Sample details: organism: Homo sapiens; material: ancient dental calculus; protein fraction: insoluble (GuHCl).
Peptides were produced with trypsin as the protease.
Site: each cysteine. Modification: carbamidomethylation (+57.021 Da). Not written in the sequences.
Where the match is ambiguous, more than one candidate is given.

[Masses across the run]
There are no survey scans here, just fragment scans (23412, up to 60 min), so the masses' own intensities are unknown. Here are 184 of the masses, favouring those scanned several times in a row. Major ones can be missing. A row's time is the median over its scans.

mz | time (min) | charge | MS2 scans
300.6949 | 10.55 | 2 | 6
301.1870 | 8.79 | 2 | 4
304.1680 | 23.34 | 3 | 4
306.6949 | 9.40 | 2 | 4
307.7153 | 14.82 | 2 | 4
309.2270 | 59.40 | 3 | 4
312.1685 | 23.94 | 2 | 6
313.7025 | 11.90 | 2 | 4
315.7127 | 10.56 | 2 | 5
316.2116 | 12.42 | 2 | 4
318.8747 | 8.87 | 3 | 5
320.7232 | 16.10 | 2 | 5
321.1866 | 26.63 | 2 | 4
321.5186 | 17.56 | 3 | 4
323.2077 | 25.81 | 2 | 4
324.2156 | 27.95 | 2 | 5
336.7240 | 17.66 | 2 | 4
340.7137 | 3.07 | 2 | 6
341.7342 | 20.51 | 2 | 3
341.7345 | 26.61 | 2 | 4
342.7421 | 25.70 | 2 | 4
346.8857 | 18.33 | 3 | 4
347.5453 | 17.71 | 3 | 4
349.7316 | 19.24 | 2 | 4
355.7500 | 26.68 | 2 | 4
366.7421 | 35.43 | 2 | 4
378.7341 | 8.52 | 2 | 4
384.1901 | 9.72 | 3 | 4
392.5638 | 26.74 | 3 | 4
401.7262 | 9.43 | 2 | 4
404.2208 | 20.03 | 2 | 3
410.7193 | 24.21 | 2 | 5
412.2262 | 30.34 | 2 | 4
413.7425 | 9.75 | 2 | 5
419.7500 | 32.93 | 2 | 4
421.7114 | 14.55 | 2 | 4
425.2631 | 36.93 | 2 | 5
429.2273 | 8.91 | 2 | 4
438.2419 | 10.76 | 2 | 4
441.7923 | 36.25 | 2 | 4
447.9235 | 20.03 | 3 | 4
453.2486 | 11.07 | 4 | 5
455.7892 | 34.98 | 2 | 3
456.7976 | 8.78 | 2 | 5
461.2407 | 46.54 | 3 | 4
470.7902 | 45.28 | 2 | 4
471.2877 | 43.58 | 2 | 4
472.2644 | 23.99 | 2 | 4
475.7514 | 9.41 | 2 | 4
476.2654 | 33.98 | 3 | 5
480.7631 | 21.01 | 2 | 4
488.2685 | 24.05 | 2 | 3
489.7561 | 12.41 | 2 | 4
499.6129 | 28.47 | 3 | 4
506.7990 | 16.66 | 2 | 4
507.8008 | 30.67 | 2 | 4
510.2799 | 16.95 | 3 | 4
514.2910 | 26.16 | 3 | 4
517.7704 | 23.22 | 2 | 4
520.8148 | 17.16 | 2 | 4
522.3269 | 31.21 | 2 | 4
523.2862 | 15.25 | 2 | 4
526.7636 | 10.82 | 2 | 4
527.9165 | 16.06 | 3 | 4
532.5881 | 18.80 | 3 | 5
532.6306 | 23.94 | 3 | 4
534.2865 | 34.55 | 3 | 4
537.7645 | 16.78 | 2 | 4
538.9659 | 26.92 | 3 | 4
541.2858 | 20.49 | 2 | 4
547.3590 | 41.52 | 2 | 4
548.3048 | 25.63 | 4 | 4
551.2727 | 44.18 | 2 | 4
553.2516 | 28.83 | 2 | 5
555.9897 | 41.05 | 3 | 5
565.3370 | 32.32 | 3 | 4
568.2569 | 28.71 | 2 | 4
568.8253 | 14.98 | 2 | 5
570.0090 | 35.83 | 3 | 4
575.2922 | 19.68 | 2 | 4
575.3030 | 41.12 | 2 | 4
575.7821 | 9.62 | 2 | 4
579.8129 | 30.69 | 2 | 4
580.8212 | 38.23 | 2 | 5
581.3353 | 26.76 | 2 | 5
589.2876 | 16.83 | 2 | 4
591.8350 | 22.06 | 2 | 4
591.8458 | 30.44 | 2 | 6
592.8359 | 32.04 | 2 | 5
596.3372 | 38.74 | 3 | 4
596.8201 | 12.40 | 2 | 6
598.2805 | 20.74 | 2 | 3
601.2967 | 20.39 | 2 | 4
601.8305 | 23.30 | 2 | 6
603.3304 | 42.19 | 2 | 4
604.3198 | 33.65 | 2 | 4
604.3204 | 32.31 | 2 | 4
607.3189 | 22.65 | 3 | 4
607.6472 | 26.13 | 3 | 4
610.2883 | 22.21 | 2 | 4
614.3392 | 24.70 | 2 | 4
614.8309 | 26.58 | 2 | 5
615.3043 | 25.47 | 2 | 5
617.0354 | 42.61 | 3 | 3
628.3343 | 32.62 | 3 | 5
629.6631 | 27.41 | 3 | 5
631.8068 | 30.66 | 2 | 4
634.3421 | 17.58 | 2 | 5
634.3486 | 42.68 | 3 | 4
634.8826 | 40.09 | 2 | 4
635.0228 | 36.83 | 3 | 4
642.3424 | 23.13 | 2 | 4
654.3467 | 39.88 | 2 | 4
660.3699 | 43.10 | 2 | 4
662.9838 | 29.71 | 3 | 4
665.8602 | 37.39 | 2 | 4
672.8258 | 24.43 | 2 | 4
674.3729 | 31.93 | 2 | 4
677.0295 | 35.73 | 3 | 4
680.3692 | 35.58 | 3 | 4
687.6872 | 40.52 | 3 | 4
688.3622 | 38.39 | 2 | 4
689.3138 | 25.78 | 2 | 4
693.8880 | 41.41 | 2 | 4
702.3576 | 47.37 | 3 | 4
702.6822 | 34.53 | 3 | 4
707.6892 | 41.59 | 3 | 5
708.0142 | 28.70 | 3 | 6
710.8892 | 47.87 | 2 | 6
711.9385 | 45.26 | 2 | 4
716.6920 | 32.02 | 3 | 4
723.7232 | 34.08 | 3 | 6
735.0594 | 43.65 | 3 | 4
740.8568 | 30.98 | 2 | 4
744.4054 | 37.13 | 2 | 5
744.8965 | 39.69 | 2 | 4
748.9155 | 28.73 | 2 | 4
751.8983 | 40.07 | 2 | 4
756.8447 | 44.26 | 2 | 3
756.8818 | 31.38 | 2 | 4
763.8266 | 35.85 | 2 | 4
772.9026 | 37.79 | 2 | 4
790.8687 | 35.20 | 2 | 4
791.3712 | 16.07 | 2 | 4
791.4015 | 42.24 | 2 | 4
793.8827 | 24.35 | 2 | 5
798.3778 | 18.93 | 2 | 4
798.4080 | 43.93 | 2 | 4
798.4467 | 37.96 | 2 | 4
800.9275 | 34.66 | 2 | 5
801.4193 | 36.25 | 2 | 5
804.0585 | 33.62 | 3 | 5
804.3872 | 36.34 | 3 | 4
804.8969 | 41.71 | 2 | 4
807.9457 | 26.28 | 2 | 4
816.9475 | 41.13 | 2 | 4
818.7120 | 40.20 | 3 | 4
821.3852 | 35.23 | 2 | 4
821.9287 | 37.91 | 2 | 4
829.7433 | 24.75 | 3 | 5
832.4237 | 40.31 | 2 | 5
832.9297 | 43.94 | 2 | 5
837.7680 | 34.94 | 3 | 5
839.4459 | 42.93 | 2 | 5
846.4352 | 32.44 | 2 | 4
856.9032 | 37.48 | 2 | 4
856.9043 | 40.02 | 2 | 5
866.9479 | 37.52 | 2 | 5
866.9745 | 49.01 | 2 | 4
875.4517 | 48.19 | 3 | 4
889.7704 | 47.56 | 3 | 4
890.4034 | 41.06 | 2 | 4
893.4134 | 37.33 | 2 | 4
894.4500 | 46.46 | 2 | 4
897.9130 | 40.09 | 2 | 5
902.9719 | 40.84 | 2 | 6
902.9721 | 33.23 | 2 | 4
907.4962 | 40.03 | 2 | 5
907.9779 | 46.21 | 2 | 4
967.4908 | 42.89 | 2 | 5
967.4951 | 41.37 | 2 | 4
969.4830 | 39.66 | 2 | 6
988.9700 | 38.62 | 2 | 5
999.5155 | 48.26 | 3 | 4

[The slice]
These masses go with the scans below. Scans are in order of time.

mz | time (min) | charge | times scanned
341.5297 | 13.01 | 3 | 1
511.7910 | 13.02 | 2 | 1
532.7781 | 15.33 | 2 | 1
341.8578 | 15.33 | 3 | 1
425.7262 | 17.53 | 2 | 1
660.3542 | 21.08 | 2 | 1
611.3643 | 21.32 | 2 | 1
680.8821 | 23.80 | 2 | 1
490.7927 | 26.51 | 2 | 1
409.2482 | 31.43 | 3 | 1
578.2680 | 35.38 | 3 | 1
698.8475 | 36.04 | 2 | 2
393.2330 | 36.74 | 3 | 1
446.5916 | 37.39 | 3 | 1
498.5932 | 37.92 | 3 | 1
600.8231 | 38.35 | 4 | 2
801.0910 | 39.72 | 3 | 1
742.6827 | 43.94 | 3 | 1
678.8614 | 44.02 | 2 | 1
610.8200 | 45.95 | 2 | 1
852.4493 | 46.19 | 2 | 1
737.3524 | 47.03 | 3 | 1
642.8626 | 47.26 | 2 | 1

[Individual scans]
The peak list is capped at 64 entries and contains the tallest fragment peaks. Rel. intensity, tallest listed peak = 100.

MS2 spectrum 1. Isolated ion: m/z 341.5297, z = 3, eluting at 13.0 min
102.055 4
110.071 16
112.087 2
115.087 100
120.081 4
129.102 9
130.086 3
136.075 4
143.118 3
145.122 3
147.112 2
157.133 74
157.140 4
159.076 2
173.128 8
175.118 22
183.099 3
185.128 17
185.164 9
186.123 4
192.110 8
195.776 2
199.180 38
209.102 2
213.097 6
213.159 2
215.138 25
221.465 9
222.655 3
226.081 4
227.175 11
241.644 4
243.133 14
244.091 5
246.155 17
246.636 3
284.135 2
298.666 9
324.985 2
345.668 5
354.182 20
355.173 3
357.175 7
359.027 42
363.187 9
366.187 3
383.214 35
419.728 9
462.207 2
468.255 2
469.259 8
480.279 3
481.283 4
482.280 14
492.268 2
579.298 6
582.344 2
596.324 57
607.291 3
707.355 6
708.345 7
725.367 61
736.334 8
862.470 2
Peptide: ALIENVHAR
Confidence: 99%
Matched peaks:
ion	m/z
imm(E)	102.055
imm(H)	110.071
imm(R-17)	112.087
a2	157.133
y1	175.118
b2	185.128
y3^2+	192.110
int. LI-28	199.180
int. HA	209.102
int. IE-28	215.138
int. EN-18	226.081
int. LI	227.175
y4^2+	241.644
int. IE	243.133
int. EN	244.091
y2	246.155
y5^2+	298.666
y6-18^2+	354.182
int. IEN	357.175
y6^2+	363.187
y3-17	366.187
y3	383.214
y7^2+	419.728
y4	482.280
y5-17	579.298
y5	596.324
y6-18	707.355
y6-17	708.345
y6	725.367

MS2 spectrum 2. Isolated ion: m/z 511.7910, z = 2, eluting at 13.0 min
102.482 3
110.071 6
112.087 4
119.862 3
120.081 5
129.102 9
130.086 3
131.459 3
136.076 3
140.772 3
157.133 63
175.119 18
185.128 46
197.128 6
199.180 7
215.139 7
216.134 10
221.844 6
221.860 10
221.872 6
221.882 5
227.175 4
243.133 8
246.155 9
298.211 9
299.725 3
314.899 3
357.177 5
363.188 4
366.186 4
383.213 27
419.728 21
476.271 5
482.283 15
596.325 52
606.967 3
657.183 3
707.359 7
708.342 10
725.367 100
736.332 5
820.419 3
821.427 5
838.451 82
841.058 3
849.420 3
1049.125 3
Same neutral mass as scan 1, at another charge and at about the same time. Shared peaks include that scan's y1, y2, y3, y4, y5, y6, y6^2+ and y7^2+.
Peptide: ALIENVHAR
Confidence: 99%
Matched peaks:
ion	m/z
imm(H)	110.071
imm(R-17)	112.087
a2	157.133
y1	175.119
b2	185.128
int. LI-28	199.180
int. IE-28	215.139
int. LI	227.175
int. IE	243.133
y2	246.155
b3	298.211
int. IEN	357.177
y6^2+	363.188
y3-17	366.186
y3	383.213
y7^2+	419.728
y8^2+	476.271
y4	482.283
y5	596.325
y6-18	707.359
y6-17	708.342
y6	725.367
y7-17	821.427
y7	838.451

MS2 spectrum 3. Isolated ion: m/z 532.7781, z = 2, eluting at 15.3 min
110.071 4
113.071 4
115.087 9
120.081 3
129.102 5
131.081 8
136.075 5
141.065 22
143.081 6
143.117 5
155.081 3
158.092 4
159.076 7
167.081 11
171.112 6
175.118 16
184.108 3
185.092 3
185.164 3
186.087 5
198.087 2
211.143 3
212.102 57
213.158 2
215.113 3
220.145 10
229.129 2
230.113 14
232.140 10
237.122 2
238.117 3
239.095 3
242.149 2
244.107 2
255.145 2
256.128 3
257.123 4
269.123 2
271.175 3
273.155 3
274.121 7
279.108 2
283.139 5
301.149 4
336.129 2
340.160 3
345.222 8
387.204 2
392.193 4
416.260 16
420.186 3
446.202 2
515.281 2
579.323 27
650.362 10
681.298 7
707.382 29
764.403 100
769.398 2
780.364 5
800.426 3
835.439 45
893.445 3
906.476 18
Peptide: GTAAGGAYAIGR
Confidence: 99%
Matched peaks:
ion	m/z
int. AA-28	115.087
a2	131.081
imm(Y)	136.075
b2-18	141.065
int. AA	143.081
int. IG-28	143.117
y1-17	158.092
b2	159.076
int. IG	171.112
y1	175.118
int. AGG	186.087
b3-18	212.102
y2-17	215.113
b3	230.113
y2	232.140
int. AIG	242.149
int. AAGG	257.123
a4	273.155
b4-18	283.139
b4	301.149
b5-18	340.160
y3	345.222
y4	416.260
y5	579.323
y6	650.362
y7	707.382
y8	764.403
y9	835.439
y10	906.476

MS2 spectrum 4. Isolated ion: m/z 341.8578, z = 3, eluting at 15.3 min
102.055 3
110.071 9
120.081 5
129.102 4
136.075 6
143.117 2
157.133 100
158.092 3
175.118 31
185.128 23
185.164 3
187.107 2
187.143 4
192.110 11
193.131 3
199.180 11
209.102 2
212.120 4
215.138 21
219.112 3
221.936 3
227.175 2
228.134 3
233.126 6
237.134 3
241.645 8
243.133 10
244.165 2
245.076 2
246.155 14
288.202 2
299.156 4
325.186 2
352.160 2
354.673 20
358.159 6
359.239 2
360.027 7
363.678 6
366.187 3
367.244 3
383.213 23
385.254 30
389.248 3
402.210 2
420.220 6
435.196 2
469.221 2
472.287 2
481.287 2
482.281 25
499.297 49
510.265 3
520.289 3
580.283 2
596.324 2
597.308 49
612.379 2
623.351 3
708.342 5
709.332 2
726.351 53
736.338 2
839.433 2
Compared with scan 2, this peptide measures about 0.98 Da heavier. Shared peaks include scan 2's b2, y1, y2, y3 and y4. Moved by the same mass, divided by the ion's charge: that scan's y5 to 597.308, y6 to 726.351, y6^2+ to 363.678, y7 to 839.433, y7^2+ to 420.220.
Peptide: ALIEN[+0.9840]VHAR
Confidence: 99%
Matched peaks:
ion	m/z
imm(E)	102.055
imm(H)	110.071
a2	157.133
y1-17	158.092
y1	175.118
b2	185.128
y3^2+	192.110
int. LI-28	199.180
int. HA	209.102
int. IE-28	215.138
int. LI	227.175
int. VH	237.134
y4^2+	241.645
int. IE	243.133
int. EN[+0.9840]	245.076
y2	246.155
y5^2+	299.156
int. N[+0.9840]VH	352.160
y6-18^2+	354.673
int. IEN[+0.9840]	358.159
y6^2+	363.678
y3-17	366.187
y3	383.213
y7^2+	420.220
y4	482.281
y5-17	580.283
y5	597.308
y6-18	708.342
y6	726.351
y7	839.433

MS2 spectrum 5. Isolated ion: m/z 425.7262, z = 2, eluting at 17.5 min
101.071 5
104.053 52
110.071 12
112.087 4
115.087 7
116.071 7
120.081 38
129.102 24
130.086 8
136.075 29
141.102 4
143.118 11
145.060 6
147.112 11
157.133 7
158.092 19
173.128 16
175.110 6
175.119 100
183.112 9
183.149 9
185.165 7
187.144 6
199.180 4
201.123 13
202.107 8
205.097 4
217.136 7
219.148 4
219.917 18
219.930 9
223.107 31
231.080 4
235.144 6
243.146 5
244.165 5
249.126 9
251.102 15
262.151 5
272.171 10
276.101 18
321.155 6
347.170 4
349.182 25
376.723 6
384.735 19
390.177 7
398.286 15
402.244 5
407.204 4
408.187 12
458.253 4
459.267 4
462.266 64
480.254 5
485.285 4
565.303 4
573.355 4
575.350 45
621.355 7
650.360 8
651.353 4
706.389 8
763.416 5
Peptide: SGMLLSSR
Confidence: 99%
Matched peaks:
ion	m/z
imm(M)	104.053
imm(R-17)	112.087
b2	145.060
y1-17	158.092
int. LS-28	173.128
y1	175.119
int. LS-18	183.112
int. LS	201.123
y2	262.151
b3	276.101
y3	349.182
y4	462.266
y5	575.350
y6	706.389
y7	763.416

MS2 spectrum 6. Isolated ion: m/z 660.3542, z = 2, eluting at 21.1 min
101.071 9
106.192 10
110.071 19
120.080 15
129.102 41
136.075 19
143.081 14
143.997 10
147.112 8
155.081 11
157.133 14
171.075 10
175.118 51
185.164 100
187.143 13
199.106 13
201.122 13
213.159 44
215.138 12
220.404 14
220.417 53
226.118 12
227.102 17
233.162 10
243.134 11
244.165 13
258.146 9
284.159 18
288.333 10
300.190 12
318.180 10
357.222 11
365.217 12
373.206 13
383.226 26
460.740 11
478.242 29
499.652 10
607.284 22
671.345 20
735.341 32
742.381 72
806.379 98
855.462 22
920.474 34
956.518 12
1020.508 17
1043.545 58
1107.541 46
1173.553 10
Peptide: LVSTIAQEGM[+15.9949]VR
Confidence: 99%
Matched peaks:
ion	m/z
imm(Q)	101.071
y1	175.118
a2	185.164
int. TI-28	187.143
b2	213.159
int. TI	215.138
b3	300.190
y3-64	357.222
int. STIA	373.206
b4-18	383.226
y4	478.242
y5	607.284
y6-64	671.345
y6	735.341
y7-64	742.381
y7	806.379
y8-64	855.462
y9-64	956.518
y9	1020.508
y10-64	1043.545
y10	1107.541

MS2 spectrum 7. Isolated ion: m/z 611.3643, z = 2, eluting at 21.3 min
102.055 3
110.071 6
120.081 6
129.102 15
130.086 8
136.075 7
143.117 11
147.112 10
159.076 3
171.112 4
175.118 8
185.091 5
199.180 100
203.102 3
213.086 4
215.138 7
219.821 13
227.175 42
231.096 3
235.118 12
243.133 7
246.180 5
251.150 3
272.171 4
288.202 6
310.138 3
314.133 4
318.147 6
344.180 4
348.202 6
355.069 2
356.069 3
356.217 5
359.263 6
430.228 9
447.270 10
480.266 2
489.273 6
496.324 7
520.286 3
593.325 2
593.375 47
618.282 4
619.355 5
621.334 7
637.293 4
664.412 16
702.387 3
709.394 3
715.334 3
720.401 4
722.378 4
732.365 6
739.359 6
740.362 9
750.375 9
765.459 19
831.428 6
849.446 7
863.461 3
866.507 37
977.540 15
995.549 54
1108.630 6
Peptide: LLQ[+0.9840]TTAPHLVK
Confidence: 99%
Matched peaks:
ion	m/z
imm(H)	110.071
y1-18	129.102
y1-17	130.086
y1	147.112
int. TT-18	185.091
a2	199.180
int. TT	203.102
int. Q[+0.9840]T-18	213.086
int. LQ[+0.9840]-28	215.138
b2	227.175
int. Q[+0.9840]T	231.096
int. PH	235.118
int. LQ[+0.9840]	243.133
y2	246.180
int. HL	251.150
int. LQ[+0.9840]T	344.180
int. PHL	348.202
b3	356.217
y3	359.263
int. PHLV	447.270
b9-17^2+	480.266
y9-18^2+	489.273
y4	496.324
y5	593.375
y6	664.412
y7	765.459
b8	863.461
y8	866.507
y9-18	977.540
y9	995.549
y10	1108.630

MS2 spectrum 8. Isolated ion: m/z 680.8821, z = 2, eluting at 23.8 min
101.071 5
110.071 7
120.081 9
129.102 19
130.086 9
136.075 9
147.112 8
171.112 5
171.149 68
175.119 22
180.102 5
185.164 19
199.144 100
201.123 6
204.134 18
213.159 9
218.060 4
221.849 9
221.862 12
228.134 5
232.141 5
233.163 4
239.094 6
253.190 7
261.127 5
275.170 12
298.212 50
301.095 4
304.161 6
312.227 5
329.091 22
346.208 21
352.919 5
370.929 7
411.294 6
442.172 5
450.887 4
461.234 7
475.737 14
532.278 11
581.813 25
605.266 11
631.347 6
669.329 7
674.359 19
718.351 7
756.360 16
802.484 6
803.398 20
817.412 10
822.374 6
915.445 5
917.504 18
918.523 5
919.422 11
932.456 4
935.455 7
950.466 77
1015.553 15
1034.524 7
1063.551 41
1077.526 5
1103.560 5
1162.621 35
Peptide: VVVIFEGRDAAGK
Confidence: 99%
Matched peaks:
ion	m/z
imm(F)	120.081
y1-18	129.102
y1-17	130.086
y1	147.112
a2	171.149
int. VI-28	185.164
b2	199.144
y2	204.134
int. VI	213.159
y3	275.170
b3	298.212
int. VVI	312.227
y4	346.208
b4	411.294
y5	461.234
y9^2+	475.737
y10^2+	532.278
y11^2+	581.813
y12^2+	631.347
y7	674.359
y8	803.398
y9-18	932.456
y9	950.466
b9	1015.553
y10	1063.551
y11	1162.621

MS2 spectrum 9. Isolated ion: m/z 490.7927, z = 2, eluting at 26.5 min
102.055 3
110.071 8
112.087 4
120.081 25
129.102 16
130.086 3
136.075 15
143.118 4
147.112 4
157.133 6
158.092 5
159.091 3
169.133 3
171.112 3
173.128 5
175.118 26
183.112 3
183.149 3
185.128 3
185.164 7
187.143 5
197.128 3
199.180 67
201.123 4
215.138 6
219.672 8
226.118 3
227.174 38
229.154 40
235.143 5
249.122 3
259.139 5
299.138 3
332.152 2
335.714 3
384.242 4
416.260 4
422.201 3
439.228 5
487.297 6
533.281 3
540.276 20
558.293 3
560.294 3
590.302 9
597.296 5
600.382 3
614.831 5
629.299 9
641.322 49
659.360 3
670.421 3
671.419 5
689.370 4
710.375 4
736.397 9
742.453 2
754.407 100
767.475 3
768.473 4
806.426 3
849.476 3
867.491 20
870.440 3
Peptide: ILLTTYTR
Confidence: 95%
Matched peaks:
ion	m/z
imm(R-17)	112.087
imm(Y)	136.075
y1-17	158.092
y1	175.118
int. LT-28	187.143
int. LT-18	197.128
a2	199.180
int. LT	215.138
b2	227.174
y2-17	259.139
y3-17	422.201
y3	439.228
y4	540.276
y5	641.322
y6-18	736.397
y6	754.407
y7-18	849.476
y7	867.491

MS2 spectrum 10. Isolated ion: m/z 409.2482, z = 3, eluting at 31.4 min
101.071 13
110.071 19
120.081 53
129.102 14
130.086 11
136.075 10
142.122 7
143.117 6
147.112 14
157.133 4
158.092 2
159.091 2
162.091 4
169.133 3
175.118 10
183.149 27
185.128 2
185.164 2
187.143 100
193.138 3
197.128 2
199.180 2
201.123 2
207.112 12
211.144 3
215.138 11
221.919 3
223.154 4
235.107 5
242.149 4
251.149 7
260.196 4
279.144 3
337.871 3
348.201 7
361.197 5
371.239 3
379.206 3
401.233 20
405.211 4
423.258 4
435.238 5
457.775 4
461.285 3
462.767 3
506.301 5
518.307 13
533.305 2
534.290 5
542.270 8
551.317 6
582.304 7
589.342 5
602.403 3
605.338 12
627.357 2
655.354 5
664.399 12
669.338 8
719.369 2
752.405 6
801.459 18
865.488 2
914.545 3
Peptide: TIPIHIQYLK
Confidence: 99%
Matched peaks:
ion	m/z
imm(Q)	101.071
imm(H)	110.071
y1-18	129.102
y1-17	130.086
imm(Y)	136.075
y1	147.112
int. IP-28	183.149
a2	187.143
b2-18	197.128
int. IP	211.144
b2	215.138
int. IH-28	223.154
int. IQ	242.149
int. IH	251.149
y2	260.196
y8^3+	337.871
int. PIH	348.201
int. HIQ	379.206
y6^2+	401.233
int. IQY	405.211
y3	423.258
y7^2+	457.775
int. IPIH	461.285
y8^2+	506.301
y4-18	533.305
y4-17	534.290
int. HIQY	542.270
y4	551.317
int. PIHIQ	589.342
y5	664.399
int. PIHIQY	752.405
y6	801.459
y7	914.545

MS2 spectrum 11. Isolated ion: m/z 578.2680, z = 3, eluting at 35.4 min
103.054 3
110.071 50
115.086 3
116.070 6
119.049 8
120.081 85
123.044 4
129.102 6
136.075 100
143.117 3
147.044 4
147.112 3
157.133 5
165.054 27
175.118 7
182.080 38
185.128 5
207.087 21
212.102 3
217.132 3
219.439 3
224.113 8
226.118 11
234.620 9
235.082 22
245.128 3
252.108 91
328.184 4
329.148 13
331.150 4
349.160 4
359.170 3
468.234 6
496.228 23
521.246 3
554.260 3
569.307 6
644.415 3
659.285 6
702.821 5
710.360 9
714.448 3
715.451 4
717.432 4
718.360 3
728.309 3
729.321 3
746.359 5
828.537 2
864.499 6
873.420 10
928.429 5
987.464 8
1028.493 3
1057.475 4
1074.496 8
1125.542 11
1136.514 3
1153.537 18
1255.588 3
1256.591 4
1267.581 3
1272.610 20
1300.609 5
Peptide: HNPFYSNYRPQFY
Confidence: 99%
Matched peaks:
ion	m/z
imm(H)	110.071
imm(F)	120.081
imm(Y)	136.075
y1	182.080
int. NP	212.102
int. PF-28	217.132
a2	224.113
int. PQ	226.118
b2-17	235.082
int. PF	245.128
b2	252.108
y2	329.148
b3-18	331.150
b3	349.160
int. NPF	359.170
a4	468.234
b4	496.228
int. SNYR	521.246
y4	554.260
b5	659.285
b11^2+	702.821
y5	710.360
b6-18	728.309
y6	873.420
y7	987.464
y8-17	1057.475
y8	1074.496

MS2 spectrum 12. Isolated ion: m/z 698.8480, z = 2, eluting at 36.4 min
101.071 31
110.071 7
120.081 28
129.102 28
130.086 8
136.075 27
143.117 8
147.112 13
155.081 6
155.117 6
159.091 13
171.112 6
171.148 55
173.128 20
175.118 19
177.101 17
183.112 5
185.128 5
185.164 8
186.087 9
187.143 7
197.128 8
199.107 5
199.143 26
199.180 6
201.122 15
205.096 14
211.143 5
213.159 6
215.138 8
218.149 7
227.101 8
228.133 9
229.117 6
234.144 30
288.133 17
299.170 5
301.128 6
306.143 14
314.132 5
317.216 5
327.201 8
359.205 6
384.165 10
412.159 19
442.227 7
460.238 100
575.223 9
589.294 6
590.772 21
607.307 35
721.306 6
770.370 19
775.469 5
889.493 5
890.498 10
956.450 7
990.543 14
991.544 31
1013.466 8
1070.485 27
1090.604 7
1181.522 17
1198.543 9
Peptide: VVQGGWYFPESK
Confidence: 99%
Matched peaks:
ion	m/z
imm(Q)	101.071
imm(F)	120.081
y1-18	129.102
y1-17	130.086
imm(Y)	136.075
y1	147.112
imm(W)	159.091
a2	171.148
int. QG	186.087
int. PE-28	199.107
b2	199.143
int. PE	227.101
int. VQ	228.133
y2	234.144
int. GGW	301.128
int. PES	314.132
b3	327.201
y4-18	442.227
y4	460.238
y5-18	589.294
y10-18^2+	590.772
y5	607.307
y6	770.370
y7	956.450
y8	1013.466
y9	1070.485
y10-17	1181.522
y10	1198.543

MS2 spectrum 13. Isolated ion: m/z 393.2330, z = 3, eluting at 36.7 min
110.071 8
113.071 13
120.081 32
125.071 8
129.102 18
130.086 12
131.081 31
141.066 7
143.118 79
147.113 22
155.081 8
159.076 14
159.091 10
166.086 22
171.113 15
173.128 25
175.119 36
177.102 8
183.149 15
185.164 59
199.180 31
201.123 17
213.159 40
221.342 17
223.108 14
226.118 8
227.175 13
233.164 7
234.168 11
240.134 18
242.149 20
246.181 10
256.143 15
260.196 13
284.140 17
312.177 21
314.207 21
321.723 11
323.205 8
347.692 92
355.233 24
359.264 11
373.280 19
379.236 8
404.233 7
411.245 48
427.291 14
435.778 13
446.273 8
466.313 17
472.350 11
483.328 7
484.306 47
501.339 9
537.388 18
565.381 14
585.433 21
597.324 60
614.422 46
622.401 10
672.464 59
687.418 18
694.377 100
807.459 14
Peptide: GTVLLPWVHR
Confidence: 99%
Matched peaks:
ion	m/z
imm(H)	110.071
a2	131.081
b2-18	141.066
b2	159.076
imm(W)	159.091
y1	175.119
b3-18	240.134
y2	312.177
int. TVL	314.207
y5^2+	347.692
y6^2+	404.233
y3	411.245
int. TVLL	427.291
y4	597.324
y5	694.377
y6	807.459

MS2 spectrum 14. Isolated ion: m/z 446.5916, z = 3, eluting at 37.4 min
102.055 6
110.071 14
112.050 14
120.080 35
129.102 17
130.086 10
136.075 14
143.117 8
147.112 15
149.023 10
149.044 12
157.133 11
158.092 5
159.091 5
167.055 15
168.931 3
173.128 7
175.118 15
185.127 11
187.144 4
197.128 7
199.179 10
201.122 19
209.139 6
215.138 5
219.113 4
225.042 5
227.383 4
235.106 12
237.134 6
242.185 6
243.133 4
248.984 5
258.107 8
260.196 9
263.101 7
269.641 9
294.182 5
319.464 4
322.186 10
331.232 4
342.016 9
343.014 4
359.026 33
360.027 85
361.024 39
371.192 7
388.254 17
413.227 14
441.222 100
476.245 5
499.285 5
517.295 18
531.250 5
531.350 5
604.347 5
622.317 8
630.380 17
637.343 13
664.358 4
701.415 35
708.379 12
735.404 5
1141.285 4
Peptide: HVGFPVALEGALK
Confidence: 99%
Matched peaks:
ion	m/z
imm(E)	102.055
imm(H)	110.071
imm(F)	120.080
y1-18	129.102
y1-17	130.086
y1	147.112
a2	209.139
b2	237.134
y2-18	242.185
int. EGA	258.107
y2	260.196
b5^2+	269.641
y3	331.232
int. ALEG	371.192
y4	388.254
a4	413.227
b4	441.222
y5-18	499.285
y5	517.295
y6	630.380
b6	637.343
y7	701.415
b7	708.379

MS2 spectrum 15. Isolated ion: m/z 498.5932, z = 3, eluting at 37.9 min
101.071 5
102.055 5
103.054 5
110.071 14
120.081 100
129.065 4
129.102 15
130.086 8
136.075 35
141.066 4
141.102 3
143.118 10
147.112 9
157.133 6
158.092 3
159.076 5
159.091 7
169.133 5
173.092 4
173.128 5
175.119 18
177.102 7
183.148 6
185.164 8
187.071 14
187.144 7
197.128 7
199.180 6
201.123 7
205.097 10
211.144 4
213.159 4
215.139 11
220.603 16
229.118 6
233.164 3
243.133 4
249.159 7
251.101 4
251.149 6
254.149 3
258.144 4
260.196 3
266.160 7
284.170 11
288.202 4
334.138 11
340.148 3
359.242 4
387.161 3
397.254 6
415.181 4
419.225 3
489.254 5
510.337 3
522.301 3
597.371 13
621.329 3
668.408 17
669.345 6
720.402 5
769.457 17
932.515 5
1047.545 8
Peptide: FGEIDYTASLLHK
Confidence: 99%
Matched peaks:
ion	m/z
imm(E)	102.055
imm(H)	110.071
imm(F)	120.081
y1-18	129.102
y1-17	130.086
imm(Y)	136.075
int. AS-18	141.066
y1	147.112
int. AS	159.076
int. TA	173.092
int. SL-28	173.128
a2	177.102
int. GE	187.071
int. SL	201.123
b2	205.097
int. EI-28	215.139
int. ID	229.118
int. EI	243.133
int. LH	251.149
y2-18	266.160
y2	284.170
b3	334.138
y3	397.254
int. GEID	415.181
y4	510.337
y5	597.371
y6	668.408
y7	769.457
y8	932.515
y9	1047.545

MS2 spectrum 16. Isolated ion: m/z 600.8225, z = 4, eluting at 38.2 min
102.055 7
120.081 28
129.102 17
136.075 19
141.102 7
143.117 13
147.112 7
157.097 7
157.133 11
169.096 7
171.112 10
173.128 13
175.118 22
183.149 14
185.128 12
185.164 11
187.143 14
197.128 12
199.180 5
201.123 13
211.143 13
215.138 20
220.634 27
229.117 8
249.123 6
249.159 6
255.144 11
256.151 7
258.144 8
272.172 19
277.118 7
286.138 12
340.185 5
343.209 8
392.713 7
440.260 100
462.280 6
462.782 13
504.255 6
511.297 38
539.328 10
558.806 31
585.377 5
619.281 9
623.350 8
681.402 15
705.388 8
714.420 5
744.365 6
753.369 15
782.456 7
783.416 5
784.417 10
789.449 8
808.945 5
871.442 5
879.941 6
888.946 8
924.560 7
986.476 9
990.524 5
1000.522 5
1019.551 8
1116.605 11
Peptide: EFARDNKPLGTFELTGIAPAPR
Confidence: 99%
Matched peaks:
ion	m/z
a1	102.055
imm(F)	120.081
int. AP-28	141.102
int. LG-28	143.117
int. IA-28	157.133
int. AP	169.096
int. LG	171.112
y1	175.118
int. PL-28	183.149
int. IA	185.128
int. LT-28	187.143
int. LT-18	197.128
int. PL	211.143
int. LT	215.138
y4^2+	220.634
a2	249.123
y2-17	255.144
y5^2+	256.151
y2	272.172
b2	277.118
y3	343.209
y4	440.260
b4	504.255
y5	511.297
b5	619.281
y7	681.402
b13-18^2+	744.365
b13^2+	753.369
y8	782.456
b16-18^2+	879.941
b16^2+	888.946

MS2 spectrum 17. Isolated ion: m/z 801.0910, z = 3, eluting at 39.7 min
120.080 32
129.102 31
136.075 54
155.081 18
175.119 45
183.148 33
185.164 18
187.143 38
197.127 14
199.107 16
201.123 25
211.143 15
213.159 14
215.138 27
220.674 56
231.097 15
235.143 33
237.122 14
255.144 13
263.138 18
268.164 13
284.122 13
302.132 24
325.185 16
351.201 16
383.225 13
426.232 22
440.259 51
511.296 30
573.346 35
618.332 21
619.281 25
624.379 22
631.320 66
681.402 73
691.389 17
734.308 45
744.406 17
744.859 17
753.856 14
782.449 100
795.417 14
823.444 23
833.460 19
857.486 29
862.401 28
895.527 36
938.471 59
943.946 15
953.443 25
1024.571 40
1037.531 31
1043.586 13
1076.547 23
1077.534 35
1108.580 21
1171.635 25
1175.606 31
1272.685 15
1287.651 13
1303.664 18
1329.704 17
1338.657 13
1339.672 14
Compared with scan 16, this peptide measures about 0.99 Da heavier. Recurring here: scan 16's b5, y1, y4, y5, y7 and y8. Shifted by that mass, divided by the ion's charge: scan 16's b13^2+ to 753.856.
Peptide: EFARDN[+0.9840]KPLGTFELTGIAPAPR
Confidence: 98%
Matched peaks:
ion	m/z
imm(F)	120.080
y1	175.119
y2-17	255.144
int. PLG	268.164
y4	440.259
y5	511.296
b5	619.281
y6	624.379
y7	681.402
b6	734.308
b13-18^2+	744.859
b13^2+	753.856
y8	782.449
p-17^3+	795.417
b7	862.401
y9	895.527
y10	1024.571
y11	1171.635
y12	1272.685
y13	1329.704

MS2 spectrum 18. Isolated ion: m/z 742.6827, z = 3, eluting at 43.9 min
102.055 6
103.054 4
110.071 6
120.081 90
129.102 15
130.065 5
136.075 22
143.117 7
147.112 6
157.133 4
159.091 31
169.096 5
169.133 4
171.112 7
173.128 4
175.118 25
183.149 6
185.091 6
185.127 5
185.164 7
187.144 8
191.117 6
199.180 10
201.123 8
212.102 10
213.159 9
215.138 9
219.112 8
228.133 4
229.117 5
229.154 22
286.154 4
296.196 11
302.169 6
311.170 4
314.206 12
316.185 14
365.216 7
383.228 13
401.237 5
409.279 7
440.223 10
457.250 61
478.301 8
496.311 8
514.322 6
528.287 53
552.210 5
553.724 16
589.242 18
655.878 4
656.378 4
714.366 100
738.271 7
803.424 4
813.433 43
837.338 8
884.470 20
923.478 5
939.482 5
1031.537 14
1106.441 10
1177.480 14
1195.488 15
Peptide: YSGPM[+15.9949]GEVEGTAFAVWAPNAR
Confidence: 99%
Matched peaks:
ion	m/z
imm(E)	102.055
imm(F)	120.081
imm(Y)	136.075
int. AV-28	143.117
imm(W)	159.091
int. AP	169.096
int. AV	171.112
y1	175.118
int. AF-28	191.117
int. EV-28	201.123
int. PN	212.102
int. AF	219.112
int. EV	229.117
int. VW	286.154
y4-17	440.223
y4	457.250
y5	528.287
b5	552.210
y6	714.366
b7	738.271
y7	813.433
b8	837.338
y8	884.470
y9	1031.537
b11-18	1106.441
b12-18	1177.480
b12	1195.488

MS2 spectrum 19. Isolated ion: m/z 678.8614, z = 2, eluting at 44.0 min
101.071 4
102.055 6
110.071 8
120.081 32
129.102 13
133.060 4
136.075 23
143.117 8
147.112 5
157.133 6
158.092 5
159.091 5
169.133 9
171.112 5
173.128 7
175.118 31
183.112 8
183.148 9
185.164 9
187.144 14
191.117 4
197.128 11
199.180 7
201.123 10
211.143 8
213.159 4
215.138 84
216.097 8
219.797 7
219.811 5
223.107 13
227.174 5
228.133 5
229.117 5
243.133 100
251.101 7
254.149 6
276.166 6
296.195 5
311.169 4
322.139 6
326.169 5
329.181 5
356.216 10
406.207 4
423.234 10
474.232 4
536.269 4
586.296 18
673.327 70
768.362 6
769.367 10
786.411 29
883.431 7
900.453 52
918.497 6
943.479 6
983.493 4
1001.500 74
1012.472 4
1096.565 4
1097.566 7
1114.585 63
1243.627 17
Peptide: IELTNLSFYTR
Confidence: 99%
Matched peaks:
ion	m/z
imm(E)	102.055
imm(F)	120.081
imm(Y)	136.075
y1-17	158.092
int. LS-28	173.128
y1	175.118
int. LS-18	183.112
int. LS	201.123
a2	215.138
int. TN	216.097
int. NL	228.133
b2	243.133
y2	276.166
int. LTN-18	311.169
int. LTN	329.181
b3	356.216
y4	586.296
y5	673.327
y6	786.411
y7-17	883.431
y7	900.453
b8	918.497
y8-18	983.493
y8	1001.500
y9-18	1096.565
y9-17	1097.566
y9	1114.585
y10	1243.627

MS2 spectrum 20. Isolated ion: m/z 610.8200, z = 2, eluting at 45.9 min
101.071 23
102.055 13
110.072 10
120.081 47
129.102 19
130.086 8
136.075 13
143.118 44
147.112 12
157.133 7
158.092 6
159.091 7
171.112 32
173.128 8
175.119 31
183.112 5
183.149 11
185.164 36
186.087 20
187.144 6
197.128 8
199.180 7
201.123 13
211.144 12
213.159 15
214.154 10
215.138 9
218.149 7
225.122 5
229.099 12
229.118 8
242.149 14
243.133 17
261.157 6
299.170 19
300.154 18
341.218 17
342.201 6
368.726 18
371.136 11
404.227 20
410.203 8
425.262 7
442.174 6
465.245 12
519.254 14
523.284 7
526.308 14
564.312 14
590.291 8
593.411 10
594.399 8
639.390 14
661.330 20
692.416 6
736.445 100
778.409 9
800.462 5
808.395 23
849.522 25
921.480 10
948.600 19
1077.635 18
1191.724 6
Peptide: GLELFAADWAK
Confidence: 99%
Matched peaks:
ion	m/z
imm(E)	102.055
imm(F)	120.081
y1-18	129.102
y1-17	130.086
a2	143.118
y1	147.112
imm(W)	159.091
b2	171.112
y2-17	201.123
y2	218.149
b3	300.154
y3	404.227
y4	519.254
y5	590.291
y6	661.330
y7	808.395
y8	921.480

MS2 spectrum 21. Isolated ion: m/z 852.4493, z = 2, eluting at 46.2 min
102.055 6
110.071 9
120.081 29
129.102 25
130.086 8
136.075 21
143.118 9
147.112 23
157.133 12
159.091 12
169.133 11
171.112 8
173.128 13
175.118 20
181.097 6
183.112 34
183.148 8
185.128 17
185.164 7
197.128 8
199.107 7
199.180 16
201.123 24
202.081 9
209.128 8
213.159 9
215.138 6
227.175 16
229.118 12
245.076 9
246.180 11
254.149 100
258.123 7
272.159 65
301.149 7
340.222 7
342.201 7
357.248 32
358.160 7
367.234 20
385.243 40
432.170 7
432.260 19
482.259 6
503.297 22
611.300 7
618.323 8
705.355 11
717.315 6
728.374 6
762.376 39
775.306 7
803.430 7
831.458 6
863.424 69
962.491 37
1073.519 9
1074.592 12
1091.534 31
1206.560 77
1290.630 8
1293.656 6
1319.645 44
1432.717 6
Peptide: LSALLDEVTGSDAWVK
Confidence: 99%
Matched peaks:
ion	m/z
imm(E)	102.055
y1-18	129.102
y1-17	130.086
y1	147.112
int. AL-28	157.133
imm(W)	159.091
a2	173.128
b2-18	183.112
int. AL	185.128
int. LL-28	199.180
b2	201.123
int. LL	227.175
int. LD	229.118
int. DE	245.076
y2	246.180
b3-18	254.149
int. AW	258.123
b3	272.159
int. LLD	342.201
a4	357.248
int. LDE	358.160
b4-18	367.234
b4	385.243
y3	432.260
y4	503.297
y5	618.323
y6	705.355
y7	762.376
y8	863.424
y9	962.491
y10-18	1073.519
y10	1091.534
y11	1206.560
y12	1319.645
y13	1432.717

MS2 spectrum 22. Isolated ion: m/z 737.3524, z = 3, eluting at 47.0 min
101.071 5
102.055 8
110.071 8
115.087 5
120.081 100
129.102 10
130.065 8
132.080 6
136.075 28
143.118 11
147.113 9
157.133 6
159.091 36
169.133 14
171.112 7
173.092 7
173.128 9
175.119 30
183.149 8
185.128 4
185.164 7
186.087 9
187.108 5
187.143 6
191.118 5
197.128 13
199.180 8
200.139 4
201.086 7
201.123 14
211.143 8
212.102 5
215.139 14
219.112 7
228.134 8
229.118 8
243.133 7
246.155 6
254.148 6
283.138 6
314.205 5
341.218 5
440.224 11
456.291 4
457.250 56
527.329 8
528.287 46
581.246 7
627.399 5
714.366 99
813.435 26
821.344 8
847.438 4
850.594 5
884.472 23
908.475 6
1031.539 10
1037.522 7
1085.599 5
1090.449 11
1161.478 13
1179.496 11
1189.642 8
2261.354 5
Compared with scan 18, this peptide measures about 15.99 Da lighter. Recurring here: that scan's y1, y4, y5, y6, y7, y8 and y9. Moved by the same mass: scan 18's b8 to 821.344, b12 to 1179.496.
Peptide: YSGPMGEVEGTAFAVWAPNAR
Confidence: 90%
Matched peaks:
ion	m/z
imm(E)	102.055
imm(F)	120.081
imm(Y)	136.075
int. AV-28	143.118
imm(W)	159.091
int. AV	171.112
int. TA	173.092
y1	175.119
int. NA	186.087
int. AF-28	191.118
int. EV-28	201.123
int. PN	212.102
int. AF	219.112
int. EV	229.118
y2	246.155
int. APN	283.138
y4-17	440.224
y4	457.250
y5	528.287
y6	714.366
y7	813.435
b8	821.344
y8	884.472
y9	1031.539
b11-18	1090.449
b12-18	1161.478
b12	1179.496

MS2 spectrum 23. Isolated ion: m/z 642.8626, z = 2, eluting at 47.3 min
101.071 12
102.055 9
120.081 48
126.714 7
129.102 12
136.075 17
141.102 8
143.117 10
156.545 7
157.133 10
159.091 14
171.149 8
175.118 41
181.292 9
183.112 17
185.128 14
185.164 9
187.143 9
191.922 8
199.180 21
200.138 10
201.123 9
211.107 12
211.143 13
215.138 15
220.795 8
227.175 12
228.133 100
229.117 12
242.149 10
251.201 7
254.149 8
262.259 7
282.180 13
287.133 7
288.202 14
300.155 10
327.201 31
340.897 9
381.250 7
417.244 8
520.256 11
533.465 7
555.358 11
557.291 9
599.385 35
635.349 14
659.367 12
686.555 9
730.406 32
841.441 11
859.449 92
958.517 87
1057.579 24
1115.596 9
Peptide: LNVVEAIEEIR
Confidence: 99%
Matched peaks:
ion	m/z
imm(E)	102.055
int. AI-28	157.133
y1	175.118
int. AI	185.128
a2	200.138
int. VE-28	201.123
b2-17	211.107
b2	228.133
int. VE	229.117
y2	288.202
int. VEA	300.155
b3	327.201
y3	417.244
y5	659.367
y6	730.406
y7-18	841.441
y7	859.449
y8	958.517
y9	1057.579

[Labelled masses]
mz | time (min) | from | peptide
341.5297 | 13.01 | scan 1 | ALIENVHAR
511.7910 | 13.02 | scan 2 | ALIENVHAR
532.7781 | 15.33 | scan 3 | GTAAGGAYAIGR
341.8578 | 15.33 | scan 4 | ALIEN[+0.9840]VHAR
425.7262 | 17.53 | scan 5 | SGMLLSSR
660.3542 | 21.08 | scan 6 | LVSTIAQEGM[+15.9949]VR
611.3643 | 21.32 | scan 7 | LLQ[+0.9840]TTAPHLVK
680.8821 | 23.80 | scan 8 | VVVIFEGRDAAGK
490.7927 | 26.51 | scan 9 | ILLTTYTR
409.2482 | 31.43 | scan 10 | TIPIHIQYLK
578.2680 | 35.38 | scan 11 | HNPFYSNYRPQFY
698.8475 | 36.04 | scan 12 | VVQGGWYFPESK
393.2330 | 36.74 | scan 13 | GTVLLPWVHR
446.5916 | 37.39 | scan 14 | HVGFPVALEGALK
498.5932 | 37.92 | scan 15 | FGEIDYTASLLHK
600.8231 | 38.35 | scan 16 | EFARDNKPLGTFELTGIAPAPR
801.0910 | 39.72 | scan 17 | EFARDN[+0.9840]KPLGTFELTGIAPAPR
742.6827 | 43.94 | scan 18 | YSGPM[+15.9949]GEVEGTAFAVWAPNAR
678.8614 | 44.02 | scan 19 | IELTNLSFYTR
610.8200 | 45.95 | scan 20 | GLELFAADWAK
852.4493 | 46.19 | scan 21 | LSALLDEVTGSDAWVK
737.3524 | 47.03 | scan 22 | YSGPMGEVEGTAFAVWAPNAR
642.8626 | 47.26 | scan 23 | LNVVEAIEEIR